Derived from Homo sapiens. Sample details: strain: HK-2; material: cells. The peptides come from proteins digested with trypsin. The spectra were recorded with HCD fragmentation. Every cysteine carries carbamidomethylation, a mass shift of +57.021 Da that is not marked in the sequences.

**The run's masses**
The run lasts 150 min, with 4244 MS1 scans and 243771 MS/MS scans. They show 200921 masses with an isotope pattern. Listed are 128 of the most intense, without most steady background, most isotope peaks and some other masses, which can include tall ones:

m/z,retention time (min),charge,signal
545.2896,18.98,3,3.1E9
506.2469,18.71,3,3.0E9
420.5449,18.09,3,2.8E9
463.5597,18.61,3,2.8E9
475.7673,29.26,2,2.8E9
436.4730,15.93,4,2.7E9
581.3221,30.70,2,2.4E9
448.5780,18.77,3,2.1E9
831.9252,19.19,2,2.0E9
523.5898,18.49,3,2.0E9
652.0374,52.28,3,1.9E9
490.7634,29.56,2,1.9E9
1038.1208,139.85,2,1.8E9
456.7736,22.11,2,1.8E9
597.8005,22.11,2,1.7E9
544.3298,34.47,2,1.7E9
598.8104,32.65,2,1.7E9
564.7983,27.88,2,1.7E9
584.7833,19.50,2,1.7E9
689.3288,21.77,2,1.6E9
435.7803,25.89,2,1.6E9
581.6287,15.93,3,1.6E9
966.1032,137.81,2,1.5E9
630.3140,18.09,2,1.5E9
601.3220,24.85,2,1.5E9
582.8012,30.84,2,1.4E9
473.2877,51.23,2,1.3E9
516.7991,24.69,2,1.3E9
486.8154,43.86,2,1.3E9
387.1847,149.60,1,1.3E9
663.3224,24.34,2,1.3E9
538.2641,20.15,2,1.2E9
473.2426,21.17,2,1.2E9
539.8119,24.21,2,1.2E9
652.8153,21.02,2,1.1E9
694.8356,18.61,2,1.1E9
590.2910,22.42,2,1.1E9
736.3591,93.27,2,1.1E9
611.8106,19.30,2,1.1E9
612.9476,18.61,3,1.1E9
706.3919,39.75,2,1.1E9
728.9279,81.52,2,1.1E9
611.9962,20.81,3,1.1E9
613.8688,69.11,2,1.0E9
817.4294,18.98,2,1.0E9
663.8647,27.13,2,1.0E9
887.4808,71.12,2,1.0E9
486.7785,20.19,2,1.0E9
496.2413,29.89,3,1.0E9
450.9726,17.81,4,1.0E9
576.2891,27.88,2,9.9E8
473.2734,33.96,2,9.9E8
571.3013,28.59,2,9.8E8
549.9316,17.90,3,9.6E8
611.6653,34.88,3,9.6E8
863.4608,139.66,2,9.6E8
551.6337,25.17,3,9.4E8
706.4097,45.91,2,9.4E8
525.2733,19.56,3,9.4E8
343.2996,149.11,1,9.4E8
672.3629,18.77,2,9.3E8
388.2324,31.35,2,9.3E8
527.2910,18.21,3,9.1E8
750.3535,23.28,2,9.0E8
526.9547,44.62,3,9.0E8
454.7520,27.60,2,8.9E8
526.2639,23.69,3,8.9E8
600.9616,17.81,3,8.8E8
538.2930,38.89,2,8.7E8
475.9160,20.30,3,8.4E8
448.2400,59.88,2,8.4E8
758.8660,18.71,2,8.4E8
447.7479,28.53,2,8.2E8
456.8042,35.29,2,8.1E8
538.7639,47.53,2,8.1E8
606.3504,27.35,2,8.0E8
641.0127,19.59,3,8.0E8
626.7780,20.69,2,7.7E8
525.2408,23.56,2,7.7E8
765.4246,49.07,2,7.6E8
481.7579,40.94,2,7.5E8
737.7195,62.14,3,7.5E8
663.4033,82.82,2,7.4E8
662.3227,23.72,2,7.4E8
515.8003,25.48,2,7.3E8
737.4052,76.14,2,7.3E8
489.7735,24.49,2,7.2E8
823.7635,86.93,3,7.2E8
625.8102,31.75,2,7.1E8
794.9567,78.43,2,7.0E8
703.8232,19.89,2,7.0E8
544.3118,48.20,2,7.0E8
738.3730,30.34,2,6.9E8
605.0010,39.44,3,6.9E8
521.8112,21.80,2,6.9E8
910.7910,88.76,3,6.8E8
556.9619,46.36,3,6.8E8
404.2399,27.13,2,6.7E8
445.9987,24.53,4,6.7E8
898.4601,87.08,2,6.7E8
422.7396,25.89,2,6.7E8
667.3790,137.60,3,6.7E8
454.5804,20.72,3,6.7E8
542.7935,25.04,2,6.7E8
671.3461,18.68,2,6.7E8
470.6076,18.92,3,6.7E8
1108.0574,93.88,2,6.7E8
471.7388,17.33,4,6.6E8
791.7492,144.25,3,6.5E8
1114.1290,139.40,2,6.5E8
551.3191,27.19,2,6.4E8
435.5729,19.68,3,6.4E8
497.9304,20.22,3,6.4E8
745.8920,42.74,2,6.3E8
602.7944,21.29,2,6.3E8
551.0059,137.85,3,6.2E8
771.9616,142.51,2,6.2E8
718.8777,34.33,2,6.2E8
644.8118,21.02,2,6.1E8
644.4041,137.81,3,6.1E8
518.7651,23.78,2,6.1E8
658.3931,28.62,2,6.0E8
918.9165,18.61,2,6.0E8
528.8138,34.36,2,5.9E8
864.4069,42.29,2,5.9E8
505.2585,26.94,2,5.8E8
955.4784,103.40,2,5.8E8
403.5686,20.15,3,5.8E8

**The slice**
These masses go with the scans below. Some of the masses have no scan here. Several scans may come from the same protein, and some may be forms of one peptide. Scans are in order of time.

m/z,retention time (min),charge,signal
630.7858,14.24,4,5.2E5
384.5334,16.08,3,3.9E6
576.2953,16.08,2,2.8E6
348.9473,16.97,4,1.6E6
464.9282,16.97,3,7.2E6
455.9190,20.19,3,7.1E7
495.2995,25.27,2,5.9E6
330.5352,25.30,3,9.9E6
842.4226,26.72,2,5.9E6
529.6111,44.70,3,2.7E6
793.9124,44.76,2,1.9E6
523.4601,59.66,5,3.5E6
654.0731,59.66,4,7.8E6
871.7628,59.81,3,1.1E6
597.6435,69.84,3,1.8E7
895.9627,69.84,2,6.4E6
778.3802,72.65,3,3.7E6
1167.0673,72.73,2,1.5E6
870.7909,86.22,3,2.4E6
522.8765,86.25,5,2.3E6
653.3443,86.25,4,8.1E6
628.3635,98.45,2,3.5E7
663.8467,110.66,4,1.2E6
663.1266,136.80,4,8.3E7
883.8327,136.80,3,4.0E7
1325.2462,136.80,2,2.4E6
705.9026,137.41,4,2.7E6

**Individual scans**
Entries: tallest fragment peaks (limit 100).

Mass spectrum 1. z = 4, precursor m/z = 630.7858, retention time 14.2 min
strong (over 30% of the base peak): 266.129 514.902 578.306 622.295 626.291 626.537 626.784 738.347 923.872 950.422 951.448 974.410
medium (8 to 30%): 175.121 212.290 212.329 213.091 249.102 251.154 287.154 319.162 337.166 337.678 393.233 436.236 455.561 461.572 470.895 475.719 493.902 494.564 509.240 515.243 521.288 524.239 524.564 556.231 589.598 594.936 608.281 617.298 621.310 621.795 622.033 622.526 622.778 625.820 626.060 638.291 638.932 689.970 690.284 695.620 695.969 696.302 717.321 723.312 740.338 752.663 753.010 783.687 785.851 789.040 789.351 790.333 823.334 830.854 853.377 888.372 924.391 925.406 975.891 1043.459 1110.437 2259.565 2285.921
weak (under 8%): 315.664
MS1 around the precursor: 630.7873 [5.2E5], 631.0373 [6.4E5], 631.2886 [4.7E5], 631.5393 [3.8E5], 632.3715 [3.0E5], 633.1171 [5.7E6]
Peptide: HQAVHTADRPHCCPDCGQAFR, near certain
What each peak is:
ion	m/z
y1	175.121
y3	393.233
y4	521.288
y5	578.306
y6	738.347
y7	853.377
y8	950.422
y8(2+)	475.719
y9	1110.437
y13(2+)	830.854
y14(2+)	888.372
y15(2+)	923.872
y16(2+)	974.410
y17(3+)	695.620
b2	266.129
b3	337.166
b4	436.236
b5(2+)	287.154
b6(2+)	337.678
b11(2+)	625.820
b12(3+)	470.895
b13(2+)	785.851
b13(3+)	524.239
b15(3+)	594.936
b2-17	249.102
b11-17(2+)	617.298
parent-18(4+)	626.291
parent-17(4+)	626.537
parent-17(4+) M+1	626.784

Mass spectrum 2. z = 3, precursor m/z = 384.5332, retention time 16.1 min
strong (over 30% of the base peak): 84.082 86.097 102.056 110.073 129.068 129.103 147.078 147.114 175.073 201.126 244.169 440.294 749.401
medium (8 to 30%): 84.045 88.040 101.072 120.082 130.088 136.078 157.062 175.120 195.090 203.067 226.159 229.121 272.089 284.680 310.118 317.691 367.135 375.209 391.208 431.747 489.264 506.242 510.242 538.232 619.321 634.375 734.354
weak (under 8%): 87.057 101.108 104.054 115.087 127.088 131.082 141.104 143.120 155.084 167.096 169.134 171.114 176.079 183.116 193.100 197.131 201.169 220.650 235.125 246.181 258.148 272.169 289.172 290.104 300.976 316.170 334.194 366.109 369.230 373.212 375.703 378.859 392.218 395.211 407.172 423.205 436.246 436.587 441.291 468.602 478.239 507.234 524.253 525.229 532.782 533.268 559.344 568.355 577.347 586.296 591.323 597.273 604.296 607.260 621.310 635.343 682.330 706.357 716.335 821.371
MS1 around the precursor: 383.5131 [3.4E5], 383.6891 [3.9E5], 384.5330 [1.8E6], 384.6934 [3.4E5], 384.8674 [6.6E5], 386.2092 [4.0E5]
Peptide: SSDLDGHPVPK, near certain
What each peak is:
ion	m/z
y1	147.114
y2	244.169
y4	440.294
y4(2+)	220.650
y5	577.347
y6	634.375
y6(2+)	317.691
y7	749.401
y7(2+)	375.209
y8(2+)	431.747
y9(2+)	489.264
y10(2+)	532.782
b2	175.073
b3	290.104
y1-18	129.103
y1-17	130.088
y2-18	226.159
y10-17(2+)	524.253
b2-18	157.062
b3-18	272.089
a2	147.078
parent-17(3+)	378.859
int(GH-28)	167.096
int(PV-28)	169.134
int(GH)	195.090
int(PV)	197.131
int(DL-28)	201.126
int(DL)	229.121
int(DGH)	310.118
int(HPV)	334.194
int(DGHP)	407.172
int(LDGH)	423.205
immonium K-17	84.082
immonium L/I	86.097
immonium D	88.040
immonium K	101.108
immonium H	110.073
b2 M+1	176.079

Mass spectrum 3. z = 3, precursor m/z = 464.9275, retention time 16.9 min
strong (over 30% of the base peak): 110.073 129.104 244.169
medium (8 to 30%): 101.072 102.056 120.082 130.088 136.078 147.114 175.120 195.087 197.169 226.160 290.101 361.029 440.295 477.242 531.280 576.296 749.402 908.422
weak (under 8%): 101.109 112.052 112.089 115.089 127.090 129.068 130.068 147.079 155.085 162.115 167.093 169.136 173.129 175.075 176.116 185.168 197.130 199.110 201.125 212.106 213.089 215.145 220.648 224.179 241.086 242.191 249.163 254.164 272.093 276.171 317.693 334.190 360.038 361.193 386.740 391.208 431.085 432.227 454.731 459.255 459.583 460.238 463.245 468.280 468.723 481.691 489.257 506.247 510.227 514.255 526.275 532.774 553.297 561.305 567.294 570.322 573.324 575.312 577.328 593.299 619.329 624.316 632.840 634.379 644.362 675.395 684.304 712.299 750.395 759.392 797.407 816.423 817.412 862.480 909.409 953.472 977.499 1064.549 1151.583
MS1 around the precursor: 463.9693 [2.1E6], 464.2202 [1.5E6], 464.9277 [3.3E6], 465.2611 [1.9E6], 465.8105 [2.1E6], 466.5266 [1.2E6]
Compared with scan 2, the neutral mass is about 241.18 Da heavier. Recurring here: scan 2's y2, y4, y4(2+), y6, y6(2+), y7, y9(2+) and y10(2+). Shifted by that mass: scan 2's b3 to 531.280 (b5 here).
Peptide: KISSDLDGHPVPK, near certain
What each peak is:
ion	m/z
y1	147.114
y2	244.169
y4	440.295
y4(2+)	220.648
y6	634.379
y6(2+)	317.693
y7	749.402
y8	862.480
y9	977.499
y9(2+)	489.257
y10	1064.549
y10(2+)	532.774
y11	1151.583
y11(2+)	576.296
y12(2+)	632.840
b2	242.191
b5	531.280
b6	644.362
b7	759.392
b8	816.423
b9	953.472
b9(2+)	477.242
b11(2+)	575.312
y1-18	129.104
y1-17	130.088
y11-18(2+)	567.294
y12-17(2+)	624.316
b2-18	224.179
b5-17	514.255
b9-17(2+)	468.723
a1	101.109
parent-17(3+)	459.255
int(SSD-18)	272.093
int(SSD)	290.101
int(HPV)	334.190
immonium H	110.073

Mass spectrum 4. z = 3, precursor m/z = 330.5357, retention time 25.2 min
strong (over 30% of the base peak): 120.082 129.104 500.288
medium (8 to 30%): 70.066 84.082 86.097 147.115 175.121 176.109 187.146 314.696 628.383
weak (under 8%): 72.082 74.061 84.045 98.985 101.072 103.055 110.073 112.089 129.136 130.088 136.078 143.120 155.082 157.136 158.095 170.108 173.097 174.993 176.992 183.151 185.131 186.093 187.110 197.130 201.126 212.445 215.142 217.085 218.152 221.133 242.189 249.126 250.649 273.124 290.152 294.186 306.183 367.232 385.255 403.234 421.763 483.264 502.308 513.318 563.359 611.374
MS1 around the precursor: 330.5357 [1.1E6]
Peptide: FTIKPLDR, near certain
What each peak is:
ion	m/z
y1	175.121
y2	290.152
y3	403.234
y4	500.288
y4(2+)	250.649
y5	628.383
y5(2+)	314.696
y7(2+)	421.763
b2	249.126
b5(2+)	294.186
y1-17	158.095
y2-17	273.124
y4-17	483.264
y5-17(2+)	306.183
a2	221.133
int(TI-28)	187.146
int(TI-18)	197.130
int(TI)	215.142
int(IK)	242.189
immonium P	70.066
immonium T	74.061
immonium K-17	84.082
immonium L/I	86.097
immonium R-17	112.089
immonium F	120.082

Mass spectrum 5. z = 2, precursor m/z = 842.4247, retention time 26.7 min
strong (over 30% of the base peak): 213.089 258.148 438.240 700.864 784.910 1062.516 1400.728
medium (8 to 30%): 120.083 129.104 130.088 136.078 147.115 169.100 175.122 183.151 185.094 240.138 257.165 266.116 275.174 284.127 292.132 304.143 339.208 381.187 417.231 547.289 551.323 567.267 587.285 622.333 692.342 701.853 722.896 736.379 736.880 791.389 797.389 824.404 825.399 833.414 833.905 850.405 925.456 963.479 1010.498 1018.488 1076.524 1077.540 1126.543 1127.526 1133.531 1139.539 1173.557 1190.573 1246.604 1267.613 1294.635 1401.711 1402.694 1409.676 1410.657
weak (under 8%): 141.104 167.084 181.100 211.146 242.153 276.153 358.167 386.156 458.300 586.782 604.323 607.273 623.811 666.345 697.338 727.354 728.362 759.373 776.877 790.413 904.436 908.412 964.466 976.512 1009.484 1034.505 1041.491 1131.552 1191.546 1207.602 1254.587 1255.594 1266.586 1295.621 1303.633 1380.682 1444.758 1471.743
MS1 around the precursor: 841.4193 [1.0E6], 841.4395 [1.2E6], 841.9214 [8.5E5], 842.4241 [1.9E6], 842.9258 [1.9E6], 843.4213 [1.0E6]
Peptide: DPAPLQHQMDIYQK, near certain
What each peak is:
ion	m/z
y1	147.115
y2	275.174
y3	438.240
y4	551.323
y5	666.345
y6	797.389
y7	925.456
y8	1062.516
y9	1190.573
y11	1400.728
y11(2+)	700.864
y12	1471.743
y12(2+)	736.379
y13(2+)	784.910
b2	213.089
b3	284.127
b4	381.187
b6	622.333
b9	1018.488
b10	1133.531
b10(2+)	567.267
b11	1246.604
b11(2+)	623.811
b12	1409.676
y1-18	129.104
y1-17	130.088
y2-18	257.165
y2-17	258.148
y9-17	1173.557
y9-18(2+)	586.782
y9-17(2+)	587.285
y11-17(2+)	692.342
b3-18	266.116
b6-18	604.323
a2	185.094
parent-18(2+)	833.414
parent-17(2+)	833.905
int(PA-28)	141.104
int(PA)	169.100
int(PL-28)	183.151
int(PL)	211.146
int(LQ)	242.153
int(YQ)	292.132
int(PLQ)	339.208
immonium Y	136.078
y12(2+) M+1	736.880

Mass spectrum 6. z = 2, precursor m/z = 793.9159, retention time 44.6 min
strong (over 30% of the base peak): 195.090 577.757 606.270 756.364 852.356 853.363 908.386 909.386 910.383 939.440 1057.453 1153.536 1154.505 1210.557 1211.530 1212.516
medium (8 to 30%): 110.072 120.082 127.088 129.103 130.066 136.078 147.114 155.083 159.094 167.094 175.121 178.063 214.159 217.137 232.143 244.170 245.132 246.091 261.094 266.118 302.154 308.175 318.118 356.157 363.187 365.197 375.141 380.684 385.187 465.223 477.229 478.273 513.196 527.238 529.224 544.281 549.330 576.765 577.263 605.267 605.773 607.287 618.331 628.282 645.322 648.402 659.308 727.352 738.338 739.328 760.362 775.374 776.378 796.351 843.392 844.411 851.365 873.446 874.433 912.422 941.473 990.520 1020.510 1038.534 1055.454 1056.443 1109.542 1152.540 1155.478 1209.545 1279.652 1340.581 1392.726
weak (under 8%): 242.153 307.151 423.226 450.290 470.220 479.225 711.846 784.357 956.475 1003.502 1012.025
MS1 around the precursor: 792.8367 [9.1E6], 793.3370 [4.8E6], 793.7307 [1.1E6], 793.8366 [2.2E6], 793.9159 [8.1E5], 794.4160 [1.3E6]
Peptide: GHIGIAVPDVYSACK, near certain
What each peak is:
ion	m/z
y1	147.114
y5	628.282
y6	727.352
y8	939.440
y8(2+)	470.220
y10	1109.542
y12	1279.652
y13	1392.726
b2	195.090
b3	308.175
b4	365.197
y1-18	129.103
a2	167.094
immonium H	110.072
immonium Y	136.078

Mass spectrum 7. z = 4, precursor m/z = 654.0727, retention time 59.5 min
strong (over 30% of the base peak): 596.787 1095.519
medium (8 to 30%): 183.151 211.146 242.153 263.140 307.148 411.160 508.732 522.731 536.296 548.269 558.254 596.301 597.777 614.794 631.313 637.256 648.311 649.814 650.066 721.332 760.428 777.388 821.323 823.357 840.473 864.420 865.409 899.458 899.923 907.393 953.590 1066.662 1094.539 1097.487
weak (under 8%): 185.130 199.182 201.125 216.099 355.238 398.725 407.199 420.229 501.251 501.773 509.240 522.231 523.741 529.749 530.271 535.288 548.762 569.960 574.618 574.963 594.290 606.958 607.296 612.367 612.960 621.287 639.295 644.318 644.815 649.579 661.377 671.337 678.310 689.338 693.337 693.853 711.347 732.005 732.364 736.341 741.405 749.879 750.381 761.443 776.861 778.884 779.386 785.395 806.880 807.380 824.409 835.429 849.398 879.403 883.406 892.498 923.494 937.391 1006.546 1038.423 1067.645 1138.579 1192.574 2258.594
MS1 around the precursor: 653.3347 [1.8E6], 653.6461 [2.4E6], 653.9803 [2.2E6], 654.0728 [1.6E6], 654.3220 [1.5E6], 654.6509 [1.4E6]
Peptide: RCEAFGWHAIIVDGHSVEELCK, near certain
What each peak is:
ion	m/z
y2	307.148
y3	420.229
y5	678.310
y6	777.388
y7	864.420
y9(2+)	529.749
y12(2+)	693.337
y13(2+)	749.879
y14(2+)	785.395
b7	907.393
b8(2+)	522.731
b9(2+)	558.254
b10(2+)	614.794
b11(2+)	671.337
b14(2+)	806.880
b16(3+)	612.960
b19(3+)	732.005
b9-18	1097.487
parent-17(4+)	649.814
parent-17(4+) M+1	650.066
y13(2+) M+1	750.381
b14(2+) M+1	807.380

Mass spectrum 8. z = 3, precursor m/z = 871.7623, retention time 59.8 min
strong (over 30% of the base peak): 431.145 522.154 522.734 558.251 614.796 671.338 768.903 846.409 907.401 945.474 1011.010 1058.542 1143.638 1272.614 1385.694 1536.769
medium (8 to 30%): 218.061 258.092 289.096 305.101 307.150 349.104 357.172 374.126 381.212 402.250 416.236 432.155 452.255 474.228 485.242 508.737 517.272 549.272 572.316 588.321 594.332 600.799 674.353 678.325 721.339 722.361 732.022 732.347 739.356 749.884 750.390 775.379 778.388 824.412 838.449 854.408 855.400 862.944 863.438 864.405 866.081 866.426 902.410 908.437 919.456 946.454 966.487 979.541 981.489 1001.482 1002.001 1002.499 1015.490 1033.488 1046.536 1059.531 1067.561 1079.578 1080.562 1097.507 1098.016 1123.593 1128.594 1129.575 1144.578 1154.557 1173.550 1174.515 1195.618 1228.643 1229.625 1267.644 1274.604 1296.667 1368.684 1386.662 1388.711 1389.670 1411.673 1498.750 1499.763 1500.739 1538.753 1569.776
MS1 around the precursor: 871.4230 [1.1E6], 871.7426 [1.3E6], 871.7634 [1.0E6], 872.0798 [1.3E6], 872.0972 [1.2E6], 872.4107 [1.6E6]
Same neutral mass as scan 7, at another charge and at about the same time. The peaks in common include scan 7's b8(2+), b9(2+), b10(2+), b11(2+), y2, y5, y7 and y13(2+).
Peptide: RCEAFGWHAIIVDGHSVEELCK, near certain
What each peak is:
ion	m/z
y2	307.150
y4	549.272
y5	678.325
y7	864.405
y8	1001.482
y10	1173.550
y11	1272.614
y12	1385.694
y13	1498.750
y13(2+)	749.884
y14	1569.776
b7	907.401
b8(2+)	522.734
b9(2+)	558.251
b10(2+)	614.796
b11(2+)	671.338
b13(2+)	778.388
b19(2+)	1097.507
y7-18	846.409
y12-17	1368.684
y17-18(2+)	966.487
b13-17	1538.753
b15-18(2+)	866.426
parent-17(3+)	866.081
y13(2+) M+1	750.390
b19(2+) M+1	1098.016
y13 M+1	1499.763

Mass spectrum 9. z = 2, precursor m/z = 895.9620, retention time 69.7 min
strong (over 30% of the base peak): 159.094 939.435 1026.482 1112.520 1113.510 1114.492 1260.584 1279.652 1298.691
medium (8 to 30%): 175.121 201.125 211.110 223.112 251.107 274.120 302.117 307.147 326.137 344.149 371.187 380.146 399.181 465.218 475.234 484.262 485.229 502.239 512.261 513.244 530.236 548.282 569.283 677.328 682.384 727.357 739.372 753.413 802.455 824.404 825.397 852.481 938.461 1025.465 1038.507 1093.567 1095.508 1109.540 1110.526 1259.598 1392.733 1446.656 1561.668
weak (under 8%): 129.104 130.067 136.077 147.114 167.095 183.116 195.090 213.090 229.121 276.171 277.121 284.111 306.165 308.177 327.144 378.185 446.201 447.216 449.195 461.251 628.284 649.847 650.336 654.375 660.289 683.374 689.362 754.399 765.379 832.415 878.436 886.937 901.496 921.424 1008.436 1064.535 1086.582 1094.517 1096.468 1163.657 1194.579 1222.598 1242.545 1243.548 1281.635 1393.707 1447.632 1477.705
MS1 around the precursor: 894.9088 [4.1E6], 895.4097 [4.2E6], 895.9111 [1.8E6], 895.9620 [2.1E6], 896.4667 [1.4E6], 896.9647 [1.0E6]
Compared with scan 6, the neutral mass is about 204.09 Da heavier. Shared peaks include that scan's y1, y5, y6, y8, y10, y12 and y13. Moved by the same mass: that scan's b2 to 399.181 (b4 here), b3 to 512.261 (b5 here), b4 to 569.283 (b6 here).
Peptide: GFGHIGIAVPDVYSACK, near certain
What each peak is:
ion	m/z
y1	147.114
y2	307.147
y3	378.185
y4	465.218
y5	628.284
y6	727.357
y8	939.435
y9	1038.507
y10	1109.540
y12	1279.652
y13	1392.733
b4	399.181
b5	512.261
b6	569.283
b8	753.413
b9	852.481
y1-18	129.104
y8-18	921.424
a4	371.187
int(GHI)	308.177
immonium Y	136.077

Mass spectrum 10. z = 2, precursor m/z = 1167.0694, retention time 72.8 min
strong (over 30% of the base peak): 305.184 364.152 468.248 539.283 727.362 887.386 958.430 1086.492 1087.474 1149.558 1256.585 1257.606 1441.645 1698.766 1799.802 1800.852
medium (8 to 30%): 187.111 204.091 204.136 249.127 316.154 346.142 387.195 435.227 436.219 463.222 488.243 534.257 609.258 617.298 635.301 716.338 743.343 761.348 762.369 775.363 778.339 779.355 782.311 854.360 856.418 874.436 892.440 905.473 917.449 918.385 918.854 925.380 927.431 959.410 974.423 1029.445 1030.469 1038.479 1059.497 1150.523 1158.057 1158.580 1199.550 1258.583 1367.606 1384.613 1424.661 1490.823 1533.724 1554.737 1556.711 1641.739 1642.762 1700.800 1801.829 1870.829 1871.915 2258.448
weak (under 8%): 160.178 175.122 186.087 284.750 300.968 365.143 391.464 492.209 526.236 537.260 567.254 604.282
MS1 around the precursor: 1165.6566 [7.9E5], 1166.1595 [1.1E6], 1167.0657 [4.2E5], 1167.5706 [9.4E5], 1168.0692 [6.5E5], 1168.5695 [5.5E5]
Peptide: FTDVATGSLGQGLGAACGMAYTGK, near certain
What each peak is:
ion	m/z
y2	204.136
y3	305.184
y4	468.248
y5	539.283
y8	887.386
y9	958.430
y10	1029.445
y11	1086.492
y12	1199.550
y13	1256.585
y14	1384.613
y15	1441.645
y16	1554.737
y18	1698.766
b2	249.127
b3	364.152
b4	463.222
b5	534.257
b6	635.301
b8	779.355
b9	892.440
y2-17	187.111
y14-17	1367.606
y20-17(2+)	927.431
b3-18	346.142
b6-18	617.298
b8-18	761.348
b9-18	874.436
b11-18	1059.497
a4	435.227
parent-18(2+)	1158.057
int(GQ)	186.087
int(TDV)	316.154

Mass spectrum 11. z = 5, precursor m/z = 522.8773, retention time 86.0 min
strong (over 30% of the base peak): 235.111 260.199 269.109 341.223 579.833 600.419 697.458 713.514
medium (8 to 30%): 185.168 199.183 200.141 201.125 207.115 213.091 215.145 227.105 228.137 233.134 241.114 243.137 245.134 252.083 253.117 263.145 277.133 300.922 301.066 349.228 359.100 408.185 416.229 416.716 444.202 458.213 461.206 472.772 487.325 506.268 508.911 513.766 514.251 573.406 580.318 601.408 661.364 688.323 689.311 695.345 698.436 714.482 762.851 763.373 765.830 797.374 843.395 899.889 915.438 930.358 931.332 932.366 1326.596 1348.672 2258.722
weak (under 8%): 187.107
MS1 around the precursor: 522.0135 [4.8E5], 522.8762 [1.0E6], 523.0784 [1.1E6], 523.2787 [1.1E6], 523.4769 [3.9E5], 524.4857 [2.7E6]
Peptide: MHPDLSPHLHTEECNVLINLLK, very likely
What each peak is:
ion	m/z
y2	260.199
y4	487.325
y5	600.419
b2	269.109
b8	915.438
b8(2+)	458.213
b13(2+)	762.851
b13(3+)	508.911
b15(2+)	899.889
a2	241.114
int(LIN)	341.223

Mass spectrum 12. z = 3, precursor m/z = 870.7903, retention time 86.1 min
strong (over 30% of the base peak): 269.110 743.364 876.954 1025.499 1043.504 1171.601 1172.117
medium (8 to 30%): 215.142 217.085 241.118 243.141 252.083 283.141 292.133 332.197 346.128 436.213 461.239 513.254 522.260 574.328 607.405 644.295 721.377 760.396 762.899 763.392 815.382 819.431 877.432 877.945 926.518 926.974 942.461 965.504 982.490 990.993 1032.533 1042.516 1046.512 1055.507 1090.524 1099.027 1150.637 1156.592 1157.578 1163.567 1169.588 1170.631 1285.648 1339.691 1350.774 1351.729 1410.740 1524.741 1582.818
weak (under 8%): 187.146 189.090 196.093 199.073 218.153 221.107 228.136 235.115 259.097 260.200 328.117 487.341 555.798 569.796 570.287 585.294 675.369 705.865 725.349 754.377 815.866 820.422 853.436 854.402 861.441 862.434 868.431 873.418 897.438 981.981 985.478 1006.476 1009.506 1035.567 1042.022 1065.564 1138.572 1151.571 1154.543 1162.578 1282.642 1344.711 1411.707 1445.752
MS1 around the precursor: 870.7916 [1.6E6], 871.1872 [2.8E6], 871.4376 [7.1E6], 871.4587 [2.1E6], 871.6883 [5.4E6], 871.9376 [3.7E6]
Peptide: MHPDLSPHLHTEECNVLINLLK, very likely
What each peak is:
ion	m/z
y2	260.200
y3(2+)	187.146
y11	1344.711
y12	1445.752
y13	1582.818
y16(2+)	965.504
y18(2+)	1065.564
y20(2+)	1171.601
b2	269.110
y20-18(2+)	1162.578

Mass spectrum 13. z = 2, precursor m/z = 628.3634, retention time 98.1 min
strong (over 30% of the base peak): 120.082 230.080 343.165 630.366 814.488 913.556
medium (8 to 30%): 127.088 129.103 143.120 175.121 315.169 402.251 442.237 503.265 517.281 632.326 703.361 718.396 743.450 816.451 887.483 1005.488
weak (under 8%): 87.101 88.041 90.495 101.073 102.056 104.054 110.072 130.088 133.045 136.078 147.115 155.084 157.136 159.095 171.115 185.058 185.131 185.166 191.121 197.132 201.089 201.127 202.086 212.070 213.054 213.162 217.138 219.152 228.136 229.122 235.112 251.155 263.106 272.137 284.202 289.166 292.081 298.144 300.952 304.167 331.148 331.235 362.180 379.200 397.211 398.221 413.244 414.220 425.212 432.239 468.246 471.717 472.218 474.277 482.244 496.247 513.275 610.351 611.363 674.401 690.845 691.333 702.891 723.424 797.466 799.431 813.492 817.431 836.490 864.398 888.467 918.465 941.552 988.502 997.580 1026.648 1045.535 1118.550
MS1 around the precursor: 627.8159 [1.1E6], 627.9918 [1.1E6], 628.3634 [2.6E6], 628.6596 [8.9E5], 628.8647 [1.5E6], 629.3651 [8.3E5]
Peptide: DNLVAILDINR, near certain
What each peak is:
ion	m/z
y1	175.121
y2	289.166
y3	402.251
y4	517.281
y5	630.366
y6	743.450
y7	814.488
y8	913.556
y9	1026.648
b2	230.080
b3	343.165
b4	442.237
b5	513.275
y2-17	272.137
y7-17	797.466
b2-18	212.070
b2-17	213.054
b4-17	425.212
b5-17	496.247
a1	88.041
a2	202.086
a3	315.169
int(VA-28)	143.120
int(AI-28)	157.136
int(VA)	171.115
int(AI)	185.131
int(LV-28)	185.166
int(LD-28)	201.127
int(LV)	213.162
int(NL)	228.136
int(LD)	229.122
int(LVA)	284.202
int(AILD)	413.244

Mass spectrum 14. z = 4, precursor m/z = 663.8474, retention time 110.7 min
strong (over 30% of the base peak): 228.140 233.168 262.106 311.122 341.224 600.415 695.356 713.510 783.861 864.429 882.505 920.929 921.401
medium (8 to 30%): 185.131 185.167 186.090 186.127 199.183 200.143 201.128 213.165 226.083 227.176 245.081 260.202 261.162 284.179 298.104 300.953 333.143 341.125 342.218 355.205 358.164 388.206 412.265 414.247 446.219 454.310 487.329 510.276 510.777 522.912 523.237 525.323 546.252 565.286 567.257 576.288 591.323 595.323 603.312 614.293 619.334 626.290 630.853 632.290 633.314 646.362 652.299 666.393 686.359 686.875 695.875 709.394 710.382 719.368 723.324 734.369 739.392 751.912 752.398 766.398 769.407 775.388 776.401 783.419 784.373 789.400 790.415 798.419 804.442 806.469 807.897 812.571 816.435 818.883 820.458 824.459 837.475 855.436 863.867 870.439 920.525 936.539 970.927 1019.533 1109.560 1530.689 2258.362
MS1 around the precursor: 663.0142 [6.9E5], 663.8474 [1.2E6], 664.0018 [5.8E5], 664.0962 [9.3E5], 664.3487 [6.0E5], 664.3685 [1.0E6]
Compared with scan 11, this peptide measures about 42.01 Da heavier. The peaks in common include scan 11's y2, y4 and y5. Moved by the same mass, divided by the ion's charge: that scan's b2 to 311.122, b13(2+) to 783.861, b13(3+) to 522.912.
Peptide: (+42.01)-MHPDLSPHLHTEECNVLINLLK, very likely
What each peak is:
ion	m/z
y2	260.202
y4	487.329
y5	600.415
y6	713.510
y7	812.571
b2	311.122
b4(2+)	262.106
b6	723.324
b13(2+)	783.861
b13(3+)	522.912
b14(2+)	863.867
y13-17(2+)	783.419

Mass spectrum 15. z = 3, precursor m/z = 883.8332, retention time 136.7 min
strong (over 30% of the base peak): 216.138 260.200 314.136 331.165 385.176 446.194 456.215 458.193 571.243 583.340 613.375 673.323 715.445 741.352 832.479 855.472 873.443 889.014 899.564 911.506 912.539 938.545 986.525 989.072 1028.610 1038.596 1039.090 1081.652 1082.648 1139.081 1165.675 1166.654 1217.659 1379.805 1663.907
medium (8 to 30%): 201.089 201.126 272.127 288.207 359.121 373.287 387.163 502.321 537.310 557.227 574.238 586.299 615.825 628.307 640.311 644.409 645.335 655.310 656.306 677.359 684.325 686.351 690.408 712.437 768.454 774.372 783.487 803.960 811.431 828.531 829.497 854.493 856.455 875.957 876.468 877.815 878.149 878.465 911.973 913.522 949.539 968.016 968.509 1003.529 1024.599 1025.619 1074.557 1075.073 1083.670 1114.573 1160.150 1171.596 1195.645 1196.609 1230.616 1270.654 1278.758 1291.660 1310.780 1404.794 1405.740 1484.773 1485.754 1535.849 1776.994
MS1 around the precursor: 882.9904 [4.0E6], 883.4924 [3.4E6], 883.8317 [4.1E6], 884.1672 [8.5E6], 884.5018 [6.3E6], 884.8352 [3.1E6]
Peptide: SKDDQVTVIGAGVTLHEALAAAELLK, near certain
What each peak is:
ion	m/z
y2	260.200
y3	373.287
y4	502.321
y6	644.409
y7	715.445
y8	828.531
y9	899.564
y10	1028.610
y11	1165.675
y11(2+)	583.340
y12	1278.758
y13	1379.805
y13(2+)	690.408
y15	1535.849
y15(2+)	768.454
y16(2+)	803.960
y17	1663.907
y17(2+)	832.479
y18	1776.994
y18(2+)	889.014
y19(2+)	938.545
y20(2+)	989.072
y21(2+)	1038.596
y23(2+)	1160.150
y24(2+)	1217.659
b2	216.138
b3	331.165
b4	446.194
b5	574.238
b6	673.323
b7	774.372
b8	873.443
b9	986.525
b11	1114.573
b12	1171.596
b12(2+)	586.299
b13	1270.654
b14(2+)	686.351
b15	1484.773
b16(2+)	811.431
b17(2+)	875.957
b19(2+)	968.016
b20(2+)	1003.529
b22(2+)	1074.557
b23(2+)	1139.081
b24(2+)	1195.645
b3-17	314.136
b5-17	557.227
b6-18	655.310
b9-18	968.509
b14-18(2+)	677.359
parent-18(3+)	877.815
parent-17(3+)	878.149
int(EA)	201.089
int(VT)	201.126
int(AAE)	272.127
int(DDQ)	359.121
int(DDQV)	458.193
y21(2+) M+1	1039.090

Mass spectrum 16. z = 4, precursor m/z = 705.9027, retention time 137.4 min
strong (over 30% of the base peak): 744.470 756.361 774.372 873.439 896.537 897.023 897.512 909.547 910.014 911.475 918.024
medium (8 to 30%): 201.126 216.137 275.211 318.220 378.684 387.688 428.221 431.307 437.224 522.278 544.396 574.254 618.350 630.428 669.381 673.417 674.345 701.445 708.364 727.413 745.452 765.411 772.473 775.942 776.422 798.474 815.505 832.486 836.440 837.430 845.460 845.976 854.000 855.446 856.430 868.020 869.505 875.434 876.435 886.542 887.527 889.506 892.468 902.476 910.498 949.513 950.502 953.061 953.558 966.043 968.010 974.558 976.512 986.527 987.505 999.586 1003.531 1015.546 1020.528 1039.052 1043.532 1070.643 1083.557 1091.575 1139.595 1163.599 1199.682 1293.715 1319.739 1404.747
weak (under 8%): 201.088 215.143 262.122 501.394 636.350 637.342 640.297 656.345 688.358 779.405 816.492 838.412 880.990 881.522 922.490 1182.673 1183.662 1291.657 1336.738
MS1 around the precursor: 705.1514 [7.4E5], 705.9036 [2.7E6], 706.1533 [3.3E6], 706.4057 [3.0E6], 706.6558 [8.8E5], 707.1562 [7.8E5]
Against scan 15, this peptide measures about 171.10 Da heavier. The peaks in common include that scan's b2, b7, b8, b9, b19(2+) and b20(2+). Shifted by that mass, divided by the ion's charge: that scan's y2 to 431.307 (y3 here), y4 to 673.417 (y5 here), y6 to 815.505 (y7 here), y7 to 886.542 (y8 here), y13(2+) to 775.942 (y14(2+) here).
Peptide: SKDDQVTVIGAGVTLHEALAAAELLK(+43.01)K, likely; or SKDDQVTVIGAGVTLHEALAAAELLKK(+43.01), long shot
The site of the modification is ambiguous.
What each peak is for the leading candidate:
ion	m/z
y2	318.220
y3	431.307
y5	673.417
y6	744.470
y7	815.505
y8	886.542
y10	1070.643
y11	1199.682
y12	1336.738
y14(2+)	775.942
y16(2+)	854.000
y17(2+)	889.506
y18(2+)	918.024
y19(2+)	974.558
b2	216.137
b5	574.254
b7	774.372
b7(2+)	387.688
b8	873.439
b8(2+)	437.224
b9	986.527
b10	1043.532
b10(2+)	522.278
b18(2+)	911.475
b19(2+)	968.010
b20(2+)	1003.531
b21(2+)	1039.052
y7-17	798.474
y8-17	869.505
y11-17	1182.673
y12-17	1319.739
y15-18(2+)	816.492
y17-17(2+)	880.990
y19-17(2+)	966.043
b7-18	756.361
b7-18(2+)	378.684
b8-18(2+)	428.221
b18-18(2+)	902.476
a10	1015.546
int(EA)	201.088
int(VT)	201.126

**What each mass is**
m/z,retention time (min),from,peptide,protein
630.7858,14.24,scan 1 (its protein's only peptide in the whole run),HQAVHTADRPHCCPDCGQAFR,ZNF316 (rests on one peptide)
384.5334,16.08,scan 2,SSDLDGHPVPK,TKT
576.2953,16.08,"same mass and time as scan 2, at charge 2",SSDLDGHPVPK,TKT
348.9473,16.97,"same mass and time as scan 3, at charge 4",KISSDLDGHPVPK,TKT
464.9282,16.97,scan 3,KISSDLDGHPVPK,TKT
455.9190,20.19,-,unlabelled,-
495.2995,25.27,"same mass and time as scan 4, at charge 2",FTIKPLDR,TKT
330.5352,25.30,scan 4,FTIKPLDR,TKT
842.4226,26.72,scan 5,DPAPLQHQMDIYQK,TKT
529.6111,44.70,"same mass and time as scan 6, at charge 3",GHIGIAVPDVYSACK,GLO1
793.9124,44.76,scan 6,GHIGIAVPDVYSACK,GLO1
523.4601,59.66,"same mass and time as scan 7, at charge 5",RCEAFGWHAIIVDGHSVEELCK,TKT
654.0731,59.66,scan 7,RCEAFGWHAIIVDGHSVEELCK,TKT
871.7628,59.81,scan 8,RCEAFGWHAIIVDGHSVEELCK,TKT
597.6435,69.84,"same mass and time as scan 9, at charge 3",GFGHIGIAVPDVYSACK,GLO1
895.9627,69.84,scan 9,GFGHIGIAVPDVYSACK,GLO1
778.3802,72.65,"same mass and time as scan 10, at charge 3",FTDVATGSLGQGLGAACGMAYTGK,TKT
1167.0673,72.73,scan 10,FTDVATGSLGQGLGAACGMAYTGK,TKT
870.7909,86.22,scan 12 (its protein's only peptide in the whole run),MHPDLSPHLHTEECNVLINLLK,CMC2 (rests on one peptide)
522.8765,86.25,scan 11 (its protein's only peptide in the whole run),MHPDLSPHLHTEECNVLINLLK,CMC2 (rests on one peptide)
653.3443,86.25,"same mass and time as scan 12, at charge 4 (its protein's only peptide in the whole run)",MHPDLSPHLHTEECNVLINLLK,CMC2 (rests on one peptide)
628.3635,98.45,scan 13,DNLVAILDINR,TKT
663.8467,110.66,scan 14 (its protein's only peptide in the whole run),(+42.01)-MHPDLSPHLHTEECNVLINLLK,CMC2 (rests on one peptide)
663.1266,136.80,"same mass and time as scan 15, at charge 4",SKDDQVTVIGAGVTLHEALAAAELLK,TKT
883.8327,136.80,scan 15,SKDDQVTVIGAGVTLHEALAAAELLK,TKT
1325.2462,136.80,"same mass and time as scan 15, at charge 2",SKDDQVTVIGAGVTLHEALAAAELLK,TKT
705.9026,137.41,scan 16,SKDDQVTVIGAGVTLHEALAAAELLK(+43.01)K (site uncertain),TKT

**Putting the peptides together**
- Scans 2, 3, 4, 5, 7, 8, 10, 13, 15 and 16: 9 peptides of Transketolase (TKT, P29401). These scans cover residues 102-114, 117-140, 176-186, 191-226, 498-524 and 535-542 of its 623 residues.
- Scans 6 and 9: 2 peptides of Lactoylglutathione lyase (GLO1, Q04760). These scans cover residues 124-140 of its 184 residues.